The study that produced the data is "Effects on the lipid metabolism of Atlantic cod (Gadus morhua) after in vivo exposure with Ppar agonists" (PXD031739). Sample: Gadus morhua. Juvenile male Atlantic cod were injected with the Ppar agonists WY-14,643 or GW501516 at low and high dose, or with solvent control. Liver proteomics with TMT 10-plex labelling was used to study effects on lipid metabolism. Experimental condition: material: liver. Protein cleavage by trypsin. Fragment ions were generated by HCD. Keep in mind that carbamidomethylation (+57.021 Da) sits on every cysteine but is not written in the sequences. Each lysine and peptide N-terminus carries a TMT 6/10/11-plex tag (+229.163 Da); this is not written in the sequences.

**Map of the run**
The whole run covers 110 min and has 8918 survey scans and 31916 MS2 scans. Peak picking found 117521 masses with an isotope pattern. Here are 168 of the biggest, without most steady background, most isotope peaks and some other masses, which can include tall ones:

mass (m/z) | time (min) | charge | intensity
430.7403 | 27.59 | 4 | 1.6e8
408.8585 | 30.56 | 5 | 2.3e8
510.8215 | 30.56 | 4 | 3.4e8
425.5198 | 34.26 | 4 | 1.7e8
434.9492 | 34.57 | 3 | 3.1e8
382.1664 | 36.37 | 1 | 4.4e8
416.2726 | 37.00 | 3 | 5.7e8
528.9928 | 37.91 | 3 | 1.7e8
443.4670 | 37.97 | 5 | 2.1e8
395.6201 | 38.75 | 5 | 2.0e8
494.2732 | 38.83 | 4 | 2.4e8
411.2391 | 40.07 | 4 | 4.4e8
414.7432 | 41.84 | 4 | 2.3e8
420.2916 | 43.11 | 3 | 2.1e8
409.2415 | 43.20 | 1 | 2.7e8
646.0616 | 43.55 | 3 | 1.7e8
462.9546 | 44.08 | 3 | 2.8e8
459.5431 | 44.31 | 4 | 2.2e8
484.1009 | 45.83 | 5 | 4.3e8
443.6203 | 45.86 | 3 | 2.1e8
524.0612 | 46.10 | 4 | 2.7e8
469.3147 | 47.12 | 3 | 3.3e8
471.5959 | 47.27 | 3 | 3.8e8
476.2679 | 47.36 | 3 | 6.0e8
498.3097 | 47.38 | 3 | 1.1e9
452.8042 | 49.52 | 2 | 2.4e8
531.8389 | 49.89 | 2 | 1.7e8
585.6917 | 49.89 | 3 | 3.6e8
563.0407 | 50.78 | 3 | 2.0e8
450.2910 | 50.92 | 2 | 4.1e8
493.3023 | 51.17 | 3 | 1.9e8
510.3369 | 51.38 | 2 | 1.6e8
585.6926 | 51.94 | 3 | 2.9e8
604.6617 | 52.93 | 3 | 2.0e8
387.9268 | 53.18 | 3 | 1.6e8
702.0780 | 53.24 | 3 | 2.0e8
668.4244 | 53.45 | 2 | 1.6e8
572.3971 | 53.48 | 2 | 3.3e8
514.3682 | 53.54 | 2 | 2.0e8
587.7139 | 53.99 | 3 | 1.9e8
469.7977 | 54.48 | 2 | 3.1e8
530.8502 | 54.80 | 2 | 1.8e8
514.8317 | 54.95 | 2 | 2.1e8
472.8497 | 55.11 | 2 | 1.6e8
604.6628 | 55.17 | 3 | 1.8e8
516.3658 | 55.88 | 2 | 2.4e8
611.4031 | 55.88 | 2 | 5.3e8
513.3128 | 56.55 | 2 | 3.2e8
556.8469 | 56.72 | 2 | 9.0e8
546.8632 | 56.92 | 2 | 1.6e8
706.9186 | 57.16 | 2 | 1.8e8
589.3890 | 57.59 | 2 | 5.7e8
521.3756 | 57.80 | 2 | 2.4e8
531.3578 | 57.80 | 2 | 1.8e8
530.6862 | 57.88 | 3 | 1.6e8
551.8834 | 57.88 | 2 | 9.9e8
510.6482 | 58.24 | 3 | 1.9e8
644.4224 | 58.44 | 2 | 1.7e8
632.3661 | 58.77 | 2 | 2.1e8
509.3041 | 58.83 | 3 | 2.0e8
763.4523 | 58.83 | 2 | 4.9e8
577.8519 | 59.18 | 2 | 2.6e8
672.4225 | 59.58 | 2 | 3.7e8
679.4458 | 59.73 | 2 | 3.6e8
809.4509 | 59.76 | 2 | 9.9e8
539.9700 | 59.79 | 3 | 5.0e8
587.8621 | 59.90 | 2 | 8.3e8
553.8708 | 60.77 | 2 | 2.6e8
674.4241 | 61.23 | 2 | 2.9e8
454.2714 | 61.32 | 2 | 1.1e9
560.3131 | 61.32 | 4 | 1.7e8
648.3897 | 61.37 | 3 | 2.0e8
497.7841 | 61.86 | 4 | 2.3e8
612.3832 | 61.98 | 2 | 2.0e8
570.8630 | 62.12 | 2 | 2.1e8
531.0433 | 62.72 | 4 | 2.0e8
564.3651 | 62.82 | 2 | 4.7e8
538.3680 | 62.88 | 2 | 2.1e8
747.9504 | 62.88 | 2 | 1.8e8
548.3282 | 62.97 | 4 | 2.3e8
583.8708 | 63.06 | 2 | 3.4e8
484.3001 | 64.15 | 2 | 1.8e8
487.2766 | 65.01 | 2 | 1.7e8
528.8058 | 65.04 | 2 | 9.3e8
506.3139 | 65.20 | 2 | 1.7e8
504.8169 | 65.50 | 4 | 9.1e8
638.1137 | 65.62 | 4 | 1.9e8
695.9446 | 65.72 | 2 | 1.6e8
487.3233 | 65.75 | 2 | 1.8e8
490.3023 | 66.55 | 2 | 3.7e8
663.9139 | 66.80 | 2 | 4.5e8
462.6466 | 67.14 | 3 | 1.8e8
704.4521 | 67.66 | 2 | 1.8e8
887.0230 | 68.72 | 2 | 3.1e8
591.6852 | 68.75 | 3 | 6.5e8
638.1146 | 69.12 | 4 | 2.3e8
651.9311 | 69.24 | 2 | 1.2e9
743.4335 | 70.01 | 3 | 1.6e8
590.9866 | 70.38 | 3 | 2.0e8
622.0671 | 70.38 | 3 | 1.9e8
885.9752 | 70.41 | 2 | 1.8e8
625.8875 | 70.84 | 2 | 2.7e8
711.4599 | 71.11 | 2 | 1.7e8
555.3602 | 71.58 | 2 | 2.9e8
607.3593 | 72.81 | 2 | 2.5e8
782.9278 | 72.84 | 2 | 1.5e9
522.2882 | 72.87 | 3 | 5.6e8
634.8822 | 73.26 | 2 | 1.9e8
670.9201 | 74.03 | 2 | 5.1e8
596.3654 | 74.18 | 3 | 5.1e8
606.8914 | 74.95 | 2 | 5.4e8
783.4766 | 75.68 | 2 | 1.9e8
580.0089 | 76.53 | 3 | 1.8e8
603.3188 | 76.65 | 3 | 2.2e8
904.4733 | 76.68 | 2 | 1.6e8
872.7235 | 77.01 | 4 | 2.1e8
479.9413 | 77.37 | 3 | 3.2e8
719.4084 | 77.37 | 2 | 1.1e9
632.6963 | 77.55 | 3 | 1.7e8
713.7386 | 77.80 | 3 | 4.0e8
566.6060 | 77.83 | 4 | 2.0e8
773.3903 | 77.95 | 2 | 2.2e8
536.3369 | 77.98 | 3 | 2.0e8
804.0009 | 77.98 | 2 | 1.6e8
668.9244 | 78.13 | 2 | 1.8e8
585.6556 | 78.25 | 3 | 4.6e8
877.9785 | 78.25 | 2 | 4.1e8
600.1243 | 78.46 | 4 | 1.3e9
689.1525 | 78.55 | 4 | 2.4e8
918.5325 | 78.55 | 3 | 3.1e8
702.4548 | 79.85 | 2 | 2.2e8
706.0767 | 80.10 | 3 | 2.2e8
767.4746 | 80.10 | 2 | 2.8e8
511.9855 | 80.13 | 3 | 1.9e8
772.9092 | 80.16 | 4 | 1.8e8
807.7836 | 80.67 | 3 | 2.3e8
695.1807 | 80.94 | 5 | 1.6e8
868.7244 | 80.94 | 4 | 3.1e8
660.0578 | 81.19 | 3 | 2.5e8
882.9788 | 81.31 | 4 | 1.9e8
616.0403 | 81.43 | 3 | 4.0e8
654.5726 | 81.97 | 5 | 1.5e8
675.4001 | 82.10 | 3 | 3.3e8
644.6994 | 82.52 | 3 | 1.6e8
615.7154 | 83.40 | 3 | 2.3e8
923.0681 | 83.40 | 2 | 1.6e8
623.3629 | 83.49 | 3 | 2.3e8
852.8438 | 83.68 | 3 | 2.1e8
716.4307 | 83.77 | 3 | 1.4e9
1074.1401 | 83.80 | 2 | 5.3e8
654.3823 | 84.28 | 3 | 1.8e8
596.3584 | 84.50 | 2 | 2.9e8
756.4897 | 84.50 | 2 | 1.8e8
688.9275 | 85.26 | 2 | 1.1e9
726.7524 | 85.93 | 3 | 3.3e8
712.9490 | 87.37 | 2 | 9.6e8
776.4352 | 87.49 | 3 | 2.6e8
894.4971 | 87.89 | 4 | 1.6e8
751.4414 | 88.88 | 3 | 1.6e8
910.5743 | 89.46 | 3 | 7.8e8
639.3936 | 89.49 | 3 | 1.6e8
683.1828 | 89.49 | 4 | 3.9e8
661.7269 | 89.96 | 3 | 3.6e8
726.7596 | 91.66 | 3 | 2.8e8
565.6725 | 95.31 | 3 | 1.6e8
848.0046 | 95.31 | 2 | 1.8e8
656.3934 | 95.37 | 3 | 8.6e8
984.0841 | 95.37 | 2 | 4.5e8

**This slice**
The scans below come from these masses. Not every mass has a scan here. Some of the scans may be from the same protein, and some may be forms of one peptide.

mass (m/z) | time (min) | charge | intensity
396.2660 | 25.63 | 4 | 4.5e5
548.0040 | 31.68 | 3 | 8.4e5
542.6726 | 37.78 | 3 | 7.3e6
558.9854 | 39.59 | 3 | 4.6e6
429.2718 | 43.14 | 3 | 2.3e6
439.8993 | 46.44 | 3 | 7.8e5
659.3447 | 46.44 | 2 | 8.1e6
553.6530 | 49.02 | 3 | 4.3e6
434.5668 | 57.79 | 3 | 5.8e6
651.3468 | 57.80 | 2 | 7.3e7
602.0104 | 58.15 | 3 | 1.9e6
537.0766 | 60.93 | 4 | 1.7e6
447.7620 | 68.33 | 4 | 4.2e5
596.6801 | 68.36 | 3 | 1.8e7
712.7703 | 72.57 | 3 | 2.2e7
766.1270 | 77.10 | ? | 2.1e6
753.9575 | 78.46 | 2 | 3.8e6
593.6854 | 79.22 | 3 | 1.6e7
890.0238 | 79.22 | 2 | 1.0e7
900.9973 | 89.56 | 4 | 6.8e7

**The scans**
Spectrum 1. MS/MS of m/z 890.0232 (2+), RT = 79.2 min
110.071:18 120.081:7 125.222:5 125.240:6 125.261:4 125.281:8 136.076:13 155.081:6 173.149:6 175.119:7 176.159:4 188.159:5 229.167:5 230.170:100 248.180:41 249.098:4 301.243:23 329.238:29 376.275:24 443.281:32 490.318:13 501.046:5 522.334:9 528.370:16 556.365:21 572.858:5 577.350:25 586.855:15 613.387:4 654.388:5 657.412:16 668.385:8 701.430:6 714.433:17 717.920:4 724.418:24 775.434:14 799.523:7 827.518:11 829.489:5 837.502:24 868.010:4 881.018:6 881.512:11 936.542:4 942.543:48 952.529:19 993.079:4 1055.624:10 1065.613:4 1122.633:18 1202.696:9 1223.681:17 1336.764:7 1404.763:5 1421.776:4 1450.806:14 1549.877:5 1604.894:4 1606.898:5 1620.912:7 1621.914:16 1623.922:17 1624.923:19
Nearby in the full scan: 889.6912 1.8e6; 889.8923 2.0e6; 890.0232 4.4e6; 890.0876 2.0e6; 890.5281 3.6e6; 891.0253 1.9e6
Peak assignments: y1 +K at 376.275, y2 +N at 490.318, y3 +S at 577.350, y4 +F at 724.418, y5 +I at 837.502, y6 +D at 952.529, y7 +I at 1065.613, y8 +G at 1122.633, y9 +T at 1223.681, y10 +L at 1336.764, y11 +N at 1450.806, b1 +V at 329.238, b2 +N at 443.281, b3 +L at 556.365, b4 +T at 657.412, b5 +G at 714.433, b6 +I at 827.518, b7 +D at 942.543, b8 +I at 1055.624, b9 +F at 1202.696, a1 at 301.243, a3 at 528.370, a6 at 799.523, precursor-H2O^2 at 881.018, precursor-NH3^2 at 881.512, imm(F) at 120.081, whole tag at 230.170
Assignment: VNLTGIDIFSNK (prob. 99%)
Protein: Large ribosomal subunit protein eL22 (rpl22l1, A0A8C5AYV6)

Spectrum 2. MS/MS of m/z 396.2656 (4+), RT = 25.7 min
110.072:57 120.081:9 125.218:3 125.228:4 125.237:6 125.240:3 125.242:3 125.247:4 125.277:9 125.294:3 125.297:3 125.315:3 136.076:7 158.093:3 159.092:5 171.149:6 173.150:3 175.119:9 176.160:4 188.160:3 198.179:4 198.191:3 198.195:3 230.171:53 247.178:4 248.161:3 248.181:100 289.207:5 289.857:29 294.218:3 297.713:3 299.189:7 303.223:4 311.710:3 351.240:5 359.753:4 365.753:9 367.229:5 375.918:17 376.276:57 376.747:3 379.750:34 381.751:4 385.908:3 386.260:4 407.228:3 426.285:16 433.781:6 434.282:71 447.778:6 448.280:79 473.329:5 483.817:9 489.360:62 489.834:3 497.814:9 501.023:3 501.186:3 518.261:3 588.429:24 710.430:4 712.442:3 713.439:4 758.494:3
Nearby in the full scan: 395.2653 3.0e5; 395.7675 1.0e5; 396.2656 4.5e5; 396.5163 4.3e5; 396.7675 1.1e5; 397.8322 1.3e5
Peak assignments: y1 +K at 376.276, y2 +L at 489.360, y3 +V at 588.429, b1^2 +K at 294.218, b2^2 +N at 351.240, b3 +G at 758.494, b3^2 at 379.750, b4^2 +H at 448.280, b4^3 at 299.189, b5^2 +V at 497.814, imm(H) at 110.072, whole tag at 230.171
Assignment: KNGHVVLK (prob. 99%)
Protein: Eukaryotic translation initiation factor 5A (EIF5A, A0A8C4Z8T5)

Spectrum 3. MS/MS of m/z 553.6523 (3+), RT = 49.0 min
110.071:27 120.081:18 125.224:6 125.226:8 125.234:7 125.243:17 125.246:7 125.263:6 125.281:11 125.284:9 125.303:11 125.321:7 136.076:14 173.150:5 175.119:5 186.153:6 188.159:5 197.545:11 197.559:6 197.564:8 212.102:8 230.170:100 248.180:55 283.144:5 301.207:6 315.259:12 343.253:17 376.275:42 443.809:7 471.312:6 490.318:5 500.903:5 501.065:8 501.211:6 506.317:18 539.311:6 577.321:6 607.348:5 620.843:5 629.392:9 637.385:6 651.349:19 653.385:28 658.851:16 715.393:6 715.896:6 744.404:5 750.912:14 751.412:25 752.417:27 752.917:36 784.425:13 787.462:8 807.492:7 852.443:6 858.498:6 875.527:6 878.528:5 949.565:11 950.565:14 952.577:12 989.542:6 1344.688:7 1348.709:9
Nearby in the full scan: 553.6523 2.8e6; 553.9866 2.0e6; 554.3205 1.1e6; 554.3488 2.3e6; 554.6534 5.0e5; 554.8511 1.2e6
Peak assignments: y1 +K at 376.275, y6 at 875.527, y8^2 +FM at 577.321, y9^2 +Y at 658.851, b1 +I at 343.253, b2 +Y at 506.317, b3 +F at 653.385, b4 +M at 784.425, y3-NH3 at 629.392, y5-NH3 at 787.462, y6-NH3 at 858.498, y7-NH3 at 989.542, a1 at 315.259, imm(F) at 120.081, imm(Y) at 136.076, whole tag at 230.170
Assignment: IYFMAGTNRK (prob. 99%)
Protein: Endoplasmin-like (LOC115550943, A0A8C5C777)

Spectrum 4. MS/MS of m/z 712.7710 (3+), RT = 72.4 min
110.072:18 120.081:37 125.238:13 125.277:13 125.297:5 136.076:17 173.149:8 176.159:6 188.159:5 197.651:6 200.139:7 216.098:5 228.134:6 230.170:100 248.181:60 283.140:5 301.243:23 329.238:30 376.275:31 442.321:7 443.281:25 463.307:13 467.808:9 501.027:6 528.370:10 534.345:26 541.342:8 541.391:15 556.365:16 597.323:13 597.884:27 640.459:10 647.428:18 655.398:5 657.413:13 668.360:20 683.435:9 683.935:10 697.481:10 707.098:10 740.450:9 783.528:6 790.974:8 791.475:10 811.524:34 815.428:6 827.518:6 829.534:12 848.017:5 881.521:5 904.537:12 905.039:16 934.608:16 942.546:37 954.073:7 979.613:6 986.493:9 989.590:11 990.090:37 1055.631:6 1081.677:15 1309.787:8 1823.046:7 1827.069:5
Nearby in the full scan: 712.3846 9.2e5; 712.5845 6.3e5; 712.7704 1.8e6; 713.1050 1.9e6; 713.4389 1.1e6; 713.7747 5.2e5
Relative to scan 1, this peptide measures about 357.26 Da heavier. Shared peaks include that scan's b1, b2, b3, b4, b6, b7, b8 and y1. Shifted by that mass: scan 1's y3 to 934.608 (y4 here), y4 to 1081.677 (y5 here), y6 to 1309.787 (y7 here).
Peak assignments: y1 +K at 376.275, y4 +SNK at 934.608, y4^2 at 467.808, y5 +F at 1081.677, y5^2 at 541.342, y6^2 +I at 597.884, y7 +D at 1309.787, y7^2 at 655.398, y9^2 +GI at 740.450, y10^2 +T at 790.974, y12^2 +NL at 904.537, b1 +V at 329.238, b2 +N at 443.281, b3 +L at 556.365, b4 +T at 657.413, b6 +GI at 827.518, b7 +D at 942.546, b8 +I at 1055.631, a1 at 301.243, a3 at 528.370, precursor-NH3^3 at 707.098, imm(F) at 120.081, whole tag at 230.170, y10^2 iso1 at 791.475, y12^2 iso1 at 905.039
Assignment: VNLTGIDIFSNKK (prob. 99%)
Protein: Large ribosomal subunit protein eL22 (rpl22l1, A0A8C5AYV6)

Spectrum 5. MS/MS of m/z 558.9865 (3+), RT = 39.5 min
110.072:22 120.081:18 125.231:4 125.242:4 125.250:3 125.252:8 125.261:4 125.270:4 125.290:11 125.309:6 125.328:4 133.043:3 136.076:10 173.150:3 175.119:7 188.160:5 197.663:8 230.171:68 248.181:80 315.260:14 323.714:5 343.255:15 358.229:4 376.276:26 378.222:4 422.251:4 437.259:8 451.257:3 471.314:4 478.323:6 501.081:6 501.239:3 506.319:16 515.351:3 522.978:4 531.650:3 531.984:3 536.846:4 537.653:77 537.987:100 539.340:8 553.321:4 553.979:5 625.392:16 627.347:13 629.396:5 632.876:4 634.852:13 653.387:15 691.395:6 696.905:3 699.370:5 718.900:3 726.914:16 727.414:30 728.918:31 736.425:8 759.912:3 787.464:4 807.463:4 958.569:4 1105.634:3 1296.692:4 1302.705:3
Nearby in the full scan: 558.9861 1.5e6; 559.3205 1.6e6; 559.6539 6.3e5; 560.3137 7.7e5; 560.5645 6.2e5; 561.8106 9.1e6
Relative to scan 3, the neutral mass is about 16.00 Da heavier. Recurring here: scan 3's b1, b2, b3 and y1.
Peak assignments: y1 +K at 376.276, y3^2 +NR at 323.714, b1 +I at 343.255, b2 +Y at 506.319, b3 +F at 653.387, y2-NH3 at 515.351, y3-NH3 at 629.396, y5-NH3 at 787.464, y7-CH4SO at 958.569, y8-CH4SO at 1105.634, b4-CH4SO at 736.425, b5-CH4SO at 807.463, a1 at 315.260, a2 at 478.323, a3 at 625.392, precursor-CH4SO^3 at 537.653, imm(F) at 120.081, imm(Y) at 136.076, whole tag at 230.171, precursor-CH4SO^3 iso1 at 537.987
Assignment: IYFM[Oxidation]AGTNRK (prob. 95%)
Protein: Endoplasmin-like (LOC115550943, A0A8C5C777)

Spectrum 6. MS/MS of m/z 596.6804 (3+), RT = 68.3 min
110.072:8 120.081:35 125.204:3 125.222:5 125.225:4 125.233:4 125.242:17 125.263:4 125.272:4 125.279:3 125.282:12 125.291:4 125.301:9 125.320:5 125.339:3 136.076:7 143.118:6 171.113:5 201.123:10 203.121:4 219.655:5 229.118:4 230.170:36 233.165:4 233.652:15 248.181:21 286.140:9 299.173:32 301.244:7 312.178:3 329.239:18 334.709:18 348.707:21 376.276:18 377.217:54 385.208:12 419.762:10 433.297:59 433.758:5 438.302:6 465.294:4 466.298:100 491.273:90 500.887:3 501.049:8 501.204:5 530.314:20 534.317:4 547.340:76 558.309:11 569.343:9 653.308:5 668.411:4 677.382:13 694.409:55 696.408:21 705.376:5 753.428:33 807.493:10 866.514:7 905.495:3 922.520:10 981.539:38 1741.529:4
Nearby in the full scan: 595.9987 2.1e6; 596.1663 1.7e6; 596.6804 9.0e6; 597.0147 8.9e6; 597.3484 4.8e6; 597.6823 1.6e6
Peak assignments: y1 +K at 376.276, y2 +G at 433.297, y3 +N at 547.340, y4 +F at 694.409, y5 +I at 807.493, y6 +D at 922.520, b1 +V at 329.239, b2 +H at 466.298, b2^2 at 233.652, b3^2 +M at 299.173, b4 +V at 696.408, b4^2 at 348.707, b5 +G at 753.428, b5^2 at 377.217, b6 +I at 866.514, b6^2 at 433.758, b7 +D at 981.539, b7^2 at 491.273, y3-NH3 at 530.314, y4-NH3 at 677.382, y6-NH3 at 905.495, a1 at 301.244, a2 at 438.302, a3 at 569.343, a4 at 668.411, int. GI-CO at 143.118, int. GI at 171.113, int. ID-CO at 201.123, int. ID at 229.118, int. GID at 286.140, int. VGID at 385.208, imm(H) at 110.072, imm(F) at 120.081, whole tag at 230.170
Assignment: VHMVGIDIFNGK (prob. 99%)
Protein: Eukaryotic translation initiation factor 5A (EIF5A, A0A8C4Z8T5)

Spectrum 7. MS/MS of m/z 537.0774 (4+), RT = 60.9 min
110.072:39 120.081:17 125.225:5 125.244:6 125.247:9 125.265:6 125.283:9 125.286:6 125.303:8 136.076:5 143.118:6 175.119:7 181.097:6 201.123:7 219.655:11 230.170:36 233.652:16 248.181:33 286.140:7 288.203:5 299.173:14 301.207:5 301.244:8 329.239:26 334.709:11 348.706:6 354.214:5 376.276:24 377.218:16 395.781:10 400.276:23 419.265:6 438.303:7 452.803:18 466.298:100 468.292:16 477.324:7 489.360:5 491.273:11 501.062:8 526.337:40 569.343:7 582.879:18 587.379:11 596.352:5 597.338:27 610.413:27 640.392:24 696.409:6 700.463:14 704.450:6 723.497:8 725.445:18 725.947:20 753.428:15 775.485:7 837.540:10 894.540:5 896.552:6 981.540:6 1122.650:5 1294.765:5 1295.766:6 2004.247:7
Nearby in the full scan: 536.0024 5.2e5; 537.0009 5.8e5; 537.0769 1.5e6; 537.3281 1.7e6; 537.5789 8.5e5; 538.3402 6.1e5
Compared with scan 6, this peptide measures about 357.26 Da heavier. Shared peaks include scan 6's b3^2, b4, b4^2, b5, b5^2, b7, b7^2 and y1.
Peak assignments: y1 +K at 376.276, y3^2 +GK at 395.781, y4^2 +N at 452.803, y5^2 +F at 526.337, y6^2 +I at 582.879, y7^2 +D at 640.392, y9^2 +GI at 725.445, b1 +V at 329.239, b2 +H at 466.298, b2^2 at 233.652, b3 +M at 597.338, b3^2 at 299.173, b4 +V at 696.409, b4^2 at 348.706, b5 +G at 753.428, b5^2 at 377.218, b7 +ID at 981.540, b7^2 at 491.273, a1 at 301.244, a2 at 438.303, a3 at 569.343, int. GID at 286.140, imm(H) at 110.072, imm(F) at 120.081, whole tag at 230.170, y9^2 iso1 at 725.947
Assignment: VHMVGIDIFNGKK (prob. 99%)
Protein: Eukaryotic translation initiation factor 5A (EIF5A, A0A8C4Z8T5)

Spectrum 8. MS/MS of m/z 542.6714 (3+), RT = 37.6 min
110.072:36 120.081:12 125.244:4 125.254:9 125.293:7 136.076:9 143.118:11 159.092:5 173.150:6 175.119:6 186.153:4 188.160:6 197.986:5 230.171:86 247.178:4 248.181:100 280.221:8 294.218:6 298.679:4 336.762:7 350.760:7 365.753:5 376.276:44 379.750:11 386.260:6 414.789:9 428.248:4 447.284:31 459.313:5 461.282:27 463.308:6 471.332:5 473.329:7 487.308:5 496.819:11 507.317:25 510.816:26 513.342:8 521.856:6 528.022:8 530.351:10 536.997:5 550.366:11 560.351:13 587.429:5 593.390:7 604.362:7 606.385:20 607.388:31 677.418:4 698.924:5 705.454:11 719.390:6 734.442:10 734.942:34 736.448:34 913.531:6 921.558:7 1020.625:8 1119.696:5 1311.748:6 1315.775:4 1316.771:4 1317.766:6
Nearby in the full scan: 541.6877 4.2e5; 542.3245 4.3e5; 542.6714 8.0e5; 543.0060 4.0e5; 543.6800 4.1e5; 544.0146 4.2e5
Peak assignments: y1 +K at 376.276, y2 +M at 507.317, y3 +V at 606.385, y4 +V at 705.454, b1 +K at 587.429, b1^2 at 294.218, b3^2 +NG at 379.750, b4 +Y at 921.558, b4^2 at 461.282, b5 +V at 1020.625, b5^2 at 510.816, b6 +V at 1119.696, b6^2 at 560.351, precursor-NH3^3 at 536.997, imm(Y) at 136.076, whole tag at 230.171
Assignment: KNGYVVMK (prob. 99%)
Protein: Large ribosomal subunit protein eL22 (rpl22l1, A0A8C5AYV6)

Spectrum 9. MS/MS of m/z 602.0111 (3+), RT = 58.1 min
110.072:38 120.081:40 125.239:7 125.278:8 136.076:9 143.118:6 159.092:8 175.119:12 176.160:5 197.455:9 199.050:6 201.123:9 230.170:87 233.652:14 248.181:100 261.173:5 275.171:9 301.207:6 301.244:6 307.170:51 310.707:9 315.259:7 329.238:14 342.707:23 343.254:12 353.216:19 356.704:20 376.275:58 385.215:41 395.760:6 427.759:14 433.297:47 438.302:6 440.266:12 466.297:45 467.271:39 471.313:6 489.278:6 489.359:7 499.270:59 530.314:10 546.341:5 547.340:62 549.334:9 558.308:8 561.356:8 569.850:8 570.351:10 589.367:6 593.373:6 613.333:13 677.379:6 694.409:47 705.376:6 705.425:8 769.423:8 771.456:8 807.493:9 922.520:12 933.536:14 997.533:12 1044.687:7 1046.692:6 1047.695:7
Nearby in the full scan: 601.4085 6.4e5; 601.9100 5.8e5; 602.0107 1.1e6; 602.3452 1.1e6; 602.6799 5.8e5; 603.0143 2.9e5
Against scan 6, this peptide measures about 15.99 Da heavier. Recurring here: that scan's b2, b2^2, y1, y2, y3, y4, y5 and y6. Moved by the same mass, divided by the ion's charge: scan 6's b3^2 to 307.170, b4^2 to 356.704, b5 to 769.423, b5^2 to 385.215, b7 to 997.533.
Peak assignments: y1 +K at 376.275, y2 +G at 433.297, y3 +N at 547.340, y4 +F at 694.409, y5 +I at 807.493, y6 +D at 922.520, b1 +V at 329.238, b2 +H at 466.297, b2^2 at 233.652, b3 +M[Oxidation] at 613.333, b3^2 at 307.170, b4^2 +V at 356.704, b5 +G at 769.423, b5^2 at 385.215, b7 +ID at 997.533, b7^2 at 499.270, y3-NH3 at 530.314, y4-NH3 at 677.379, b3-CH4SO at 549.334, b5-CH4SO at 705.425, b7-CH4SO at 933.536, a1 at 301.244, a2 at 438.302, imm(H) at 110.072, imm(F) at 120.081, whole tag at 230.170
Assignment: VHM[Oxidation]VGIDIFNGK (prob. 99%)
Protein: Eukaryotic translation initiation factor 5A (EIF5A, A0A8C4Z8T5)

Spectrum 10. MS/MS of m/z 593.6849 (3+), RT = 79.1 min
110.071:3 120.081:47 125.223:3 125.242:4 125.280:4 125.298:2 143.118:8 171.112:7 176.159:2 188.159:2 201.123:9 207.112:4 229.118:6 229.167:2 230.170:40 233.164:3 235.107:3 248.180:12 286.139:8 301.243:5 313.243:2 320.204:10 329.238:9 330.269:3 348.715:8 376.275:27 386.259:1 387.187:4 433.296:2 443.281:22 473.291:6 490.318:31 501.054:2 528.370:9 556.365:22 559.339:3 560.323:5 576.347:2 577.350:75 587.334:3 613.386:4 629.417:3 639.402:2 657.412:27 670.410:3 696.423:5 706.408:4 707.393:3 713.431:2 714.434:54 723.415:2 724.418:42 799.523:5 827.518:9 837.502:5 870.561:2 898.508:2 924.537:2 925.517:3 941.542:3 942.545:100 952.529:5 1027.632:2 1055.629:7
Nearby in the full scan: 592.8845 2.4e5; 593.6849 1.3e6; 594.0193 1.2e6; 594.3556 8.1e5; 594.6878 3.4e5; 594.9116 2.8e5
Same neutral mass as scan 1, in a different charge state and at about the same time. Shared peaks include that scan's b7, b8, y1, y2, y3, y4, y5 and y6.
Peak assignments: y1 +K at 376.275, y2 +N at 490.318, y3 +S at 577.350, y4 +F at 724.418, y5 +I at 837.502, y6 +D at 952.529, b1 +V at 329.238, b2 +N at 443.281, b3 +L at 556.365, b4 +T at 657.412, b5 +G at 714.434, b6 +I at 827.518, b7 +D at 942.545, b8 +I at 1055.629, y2-NH3 at 473.291, y3-H2O at 559.339, y3-NH3 at 560.323, y4-H2O at 706.408, y4-NH3 at 707.393, b4-H2O at 639.402, b5-H2O at 696.423, b7-H2O at 924.537, b7-NH3 at 925.517, a1 at 301.243, a3 at 528.370, a4 at 629.417, a6 at 799.523, a8 at 1027.632, int. GI-CO at 143.118, int. GI at 171.112, int. ID-CO at 201.123, int. FS-CO at 207.112, int. ID at 229.118, int. FS at 235.107, int. GID at 286.139, int. TGID at 387.187, imm(F) at 120.081, whole tag at 230.170
Assignment: VNLTGIDIFSNK (prob. 99%)
Protein: Large ribosomal subunit protein eL22 (rpl22l1, A0A8C5AYV6)

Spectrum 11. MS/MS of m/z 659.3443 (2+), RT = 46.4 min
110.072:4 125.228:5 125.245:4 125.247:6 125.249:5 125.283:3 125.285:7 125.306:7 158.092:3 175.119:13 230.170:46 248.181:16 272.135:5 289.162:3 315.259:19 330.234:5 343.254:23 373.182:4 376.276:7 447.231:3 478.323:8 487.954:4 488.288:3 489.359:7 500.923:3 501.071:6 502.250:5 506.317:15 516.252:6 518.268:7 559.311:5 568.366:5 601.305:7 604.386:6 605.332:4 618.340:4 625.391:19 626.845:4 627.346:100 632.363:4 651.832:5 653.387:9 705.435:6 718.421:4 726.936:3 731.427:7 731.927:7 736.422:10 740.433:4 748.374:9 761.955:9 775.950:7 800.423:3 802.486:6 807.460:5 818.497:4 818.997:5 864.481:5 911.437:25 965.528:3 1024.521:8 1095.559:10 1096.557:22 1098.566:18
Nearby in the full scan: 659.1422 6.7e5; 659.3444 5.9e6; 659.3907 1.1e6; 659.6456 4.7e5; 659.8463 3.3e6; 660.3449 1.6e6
Relative to scan 5, the neutral mass is about 357.26 Da lighter. Shared peaks include that scan's b1, b2 and b3.
Peak assignments: y1 +R at 175.119, y2 +N at 289.162, y4 +GT at 447.231, y5 +A at 518.268, b1 +I at 343.254, b2 +Y at 506.317, b3 +F at 653.387, b4 +M[Oxidation] at 800.423, y1-NH3 at 158.092, y2-NH3 at 272.135, y3-NH3 at 373.182, y6-CH4SO at 601.305, y7-CH4SO at 748.374, y8-CH4SO at 911.437, b4-CH4SO at 736.422, b5-CH4SO at 807.460, b6-CH4SO at 864.481, b7-CH4SO at 965.528, a1 at 315.259, a2 at 478.323, a3 at 625.391, precursor-CH4SO^2 at 627.346, whole tag at 230.170
Assignment: IYFM[Oxidation]AGTNR (prob. 99%)
Protein: Endoplasmin-like (LOC115550943, A0A8C5C777)

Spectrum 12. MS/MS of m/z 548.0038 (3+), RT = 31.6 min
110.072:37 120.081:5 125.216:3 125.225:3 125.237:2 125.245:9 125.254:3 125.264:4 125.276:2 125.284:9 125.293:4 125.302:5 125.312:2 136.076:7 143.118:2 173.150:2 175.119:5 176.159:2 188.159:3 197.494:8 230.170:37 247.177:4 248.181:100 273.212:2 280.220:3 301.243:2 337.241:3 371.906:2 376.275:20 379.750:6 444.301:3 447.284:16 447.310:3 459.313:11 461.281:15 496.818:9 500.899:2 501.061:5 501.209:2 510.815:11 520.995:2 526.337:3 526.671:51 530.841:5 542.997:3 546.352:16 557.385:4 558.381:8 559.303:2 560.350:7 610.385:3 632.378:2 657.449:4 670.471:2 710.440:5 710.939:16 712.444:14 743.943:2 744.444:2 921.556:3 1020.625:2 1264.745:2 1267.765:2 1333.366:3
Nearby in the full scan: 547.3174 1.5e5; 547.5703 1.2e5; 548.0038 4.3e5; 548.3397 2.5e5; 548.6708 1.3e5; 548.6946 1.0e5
Against scan 8, the neutral mass is about 16.00 Da heavier. The peaks in common include scan 8's b3^2, b4, b4^2, b5, b5^2, b6^2 and y1.
Peak assignments: y1 +K at 376.275, b3^2 +KNG at 379.750, b4 +Y at 921.556, b4^2 at 461.281, b5 +V at 1020.625, b5^2 at 510.815, b6^2 +V at 560.350, y2-CH4SO at 459.313, y3-CH4SO at 558.381, y4-CH4SO at 657.449, precursor-CH4SO^3 at 526.671, imm(Y) at 136.076, whole tag at 230.170
Assignment: KNGYVVM[Oxidation]K (prob. 90%)
Protein: Large ribosomal subunit protein eL22 (rpl22l1, A0A8C5AYV6)

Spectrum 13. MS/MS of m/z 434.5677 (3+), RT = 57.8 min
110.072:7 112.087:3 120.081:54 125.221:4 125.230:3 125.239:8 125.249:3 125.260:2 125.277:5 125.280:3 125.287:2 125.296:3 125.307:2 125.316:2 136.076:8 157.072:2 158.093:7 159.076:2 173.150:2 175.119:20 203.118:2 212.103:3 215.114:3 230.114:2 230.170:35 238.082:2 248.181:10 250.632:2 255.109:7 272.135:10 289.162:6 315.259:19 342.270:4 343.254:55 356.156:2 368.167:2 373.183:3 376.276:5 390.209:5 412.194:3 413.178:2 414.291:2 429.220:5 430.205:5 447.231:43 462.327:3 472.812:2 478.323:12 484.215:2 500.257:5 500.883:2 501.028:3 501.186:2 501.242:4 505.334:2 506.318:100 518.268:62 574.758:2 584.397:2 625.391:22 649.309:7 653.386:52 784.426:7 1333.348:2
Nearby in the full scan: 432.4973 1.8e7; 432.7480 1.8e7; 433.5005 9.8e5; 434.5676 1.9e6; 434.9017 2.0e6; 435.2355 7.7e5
Relative to scan 11, the neutral mass is about 15.99 Da lighter. Recurring here: scan 11's b1, b2, b3, y1, y2, y4 and y5. Moved by the same mass: that scan's b4 to 784.426.
Peak assignments: y1 +R at 175.119, y2 +N at 289.162, y3 +T at 390.209, y4 +G at 447.231, y5 +A at 518.268, y6 +M at 649.309, b1 +I at 343.254, b2 +Y at 506.318, b3 +F at 653.386, b4 +M at 784.426, y1-NH3 at 158.093, y2-NH3 at 272.135, y3-NH3 at 373.183, y4-H2O at 429.220, y4-NH3 at 430.205, y4-H2O^2 at 215.114, y5-H2O at 500.257, y5-NH3 at 501.242, y5-H2O^2 at 250.632, a1 at 315.259, a2 at 478.323, a3 at 625.391, int. GT at 159.076, int. AGT-H2O at 212.103, int. AGT at 230.114, imm(R-NH3) at 112.087, imm(F) at 120.081, imm(Y) at 136.076, whole tag at 230.170
Assignment: IYFMAGTNR (prob. 99%)
Protein: Endoplasmin-like (LOC115550943, A0A8C5C777)

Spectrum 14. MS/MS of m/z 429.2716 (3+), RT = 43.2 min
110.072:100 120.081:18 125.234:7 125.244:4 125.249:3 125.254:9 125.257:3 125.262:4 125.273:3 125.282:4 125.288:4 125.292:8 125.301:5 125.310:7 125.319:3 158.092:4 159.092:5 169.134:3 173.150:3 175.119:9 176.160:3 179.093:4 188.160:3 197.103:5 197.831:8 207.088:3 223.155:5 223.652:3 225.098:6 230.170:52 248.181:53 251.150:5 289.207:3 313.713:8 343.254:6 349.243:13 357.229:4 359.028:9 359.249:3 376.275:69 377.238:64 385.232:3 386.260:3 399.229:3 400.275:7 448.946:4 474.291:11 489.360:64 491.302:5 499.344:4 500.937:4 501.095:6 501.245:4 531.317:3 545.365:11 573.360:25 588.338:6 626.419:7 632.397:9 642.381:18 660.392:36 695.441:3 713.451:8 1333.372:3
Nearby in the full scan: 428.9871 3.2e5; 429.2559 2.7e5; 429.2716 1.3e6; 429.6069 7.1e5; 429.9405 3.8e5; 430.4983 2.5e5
Peak assignments: y1 +K at 376.275, y2 +L at 489.360, y3 +H at 626.419, y3^2 at 313.713, y4 +S at 713.451, y4^2 at 357.229, b1 +F at 377.238, b2 +P at 474.291, b3 +V at 573.360, b4 +S at 660.392, b5^2 +H at 399.229, y1-NH3 at 359.249, y4-H2O at 695.441, b4-H2O at 642.381, a1 at 349.243, a3 at 545.365, a4 at 632.397, int. SH-CO at 197.103, int. SH-H2O at 207.088, int. HL-CO at 223.155, int. SH at 225.098, int. HL at 251.150, imm(H) at 110.072, imm(F) at 120.081, whole tag at 230.170
Assignment: FPVSHLK (prob. 99%)
Protein: Bifunctional lysine-specific demethylase and histidyl-hydroxylase (A0A8C4ZL54)

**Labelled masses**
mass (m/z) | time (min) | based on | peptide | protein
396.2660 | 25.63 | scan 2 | KNGHVVLK | EIF5A
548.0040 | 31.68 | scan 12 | KNGYVVM[Oxidation]K | rpl22l1
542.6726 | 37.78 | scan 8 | KNGYVVMK | rpl22l1
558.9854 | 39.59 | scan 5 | IYFM[Oxidation]AGTNRK | Endoplasmin-like (A0A8C5C777)
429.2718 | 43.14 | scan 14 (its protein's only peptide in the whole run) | FPVSHLK | Bifunctional lysine-specific demethylase and histidyl-hydroxylase (A0A8C4ZL54) (rests on one peptide)
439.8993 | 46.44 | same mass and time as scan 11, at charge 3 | IYFM[Oxidation]AGTNR | Endoplasmin-like (A0A8C5C777)
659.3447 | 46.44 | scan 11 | IYFM[Oxidation]AGTNR | Endoplasmin-like (A0A8C5C777)
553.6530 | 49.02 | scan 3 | IYFMAGTNRK | Endoplasmin-like (A0A8C5C777)
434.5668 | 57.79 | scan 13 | IYFMAGTNR | Endoplasmin-like (A0A8C5C777)
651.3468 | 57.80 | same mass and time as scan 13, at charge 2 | IYFMAGTNR | Endoplasmin-like (A0A8C5C777)
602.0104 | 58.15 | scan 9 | VHM[Oxidation]VGIDIFNGK | EIF5A
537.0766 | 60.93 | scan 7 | VHMVGIDIFNGKK | EIF5A
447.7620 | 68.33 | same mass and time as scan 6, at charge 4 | VHMVGIDIFNGK | EIF5A
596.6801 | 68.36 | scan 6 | VHMVGIDIFNGK | EIF5A
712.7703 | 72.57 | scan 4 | VNLTGIDIFSNKK | rpl22l1
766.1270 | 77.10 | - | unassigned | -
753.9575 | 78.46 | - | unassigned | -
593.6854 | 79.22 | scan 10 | VNLTGIDIFSNK | rpl22l1
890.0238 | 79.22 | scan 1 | VNLTGIDIFSNK | rpl22l1
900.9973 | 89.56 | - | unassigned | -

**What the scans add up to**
- Scans 1, 4, 8, 10 and 12: 3 peptides of Large ribosomal subunit protein eL22 (rpl22l1, A0A8C5AYV6). These scans cover residues 27-34 and 56-68 of its 261 residues.
- Scans 2, 6, 7 and 9: 3 peptides of Eukaryotic translation initiation factor 5A (EIF5A, A0A8C4Z8T5). These scans cover residues 32-39 and 61-73 of its 166 residues.
- Scans 3, 5, 11 and 13: 2 peptides of Endoplasmin-like (LOC115550943, A0A8C5C777). These scans cover residues 571-580 of its 813 residues.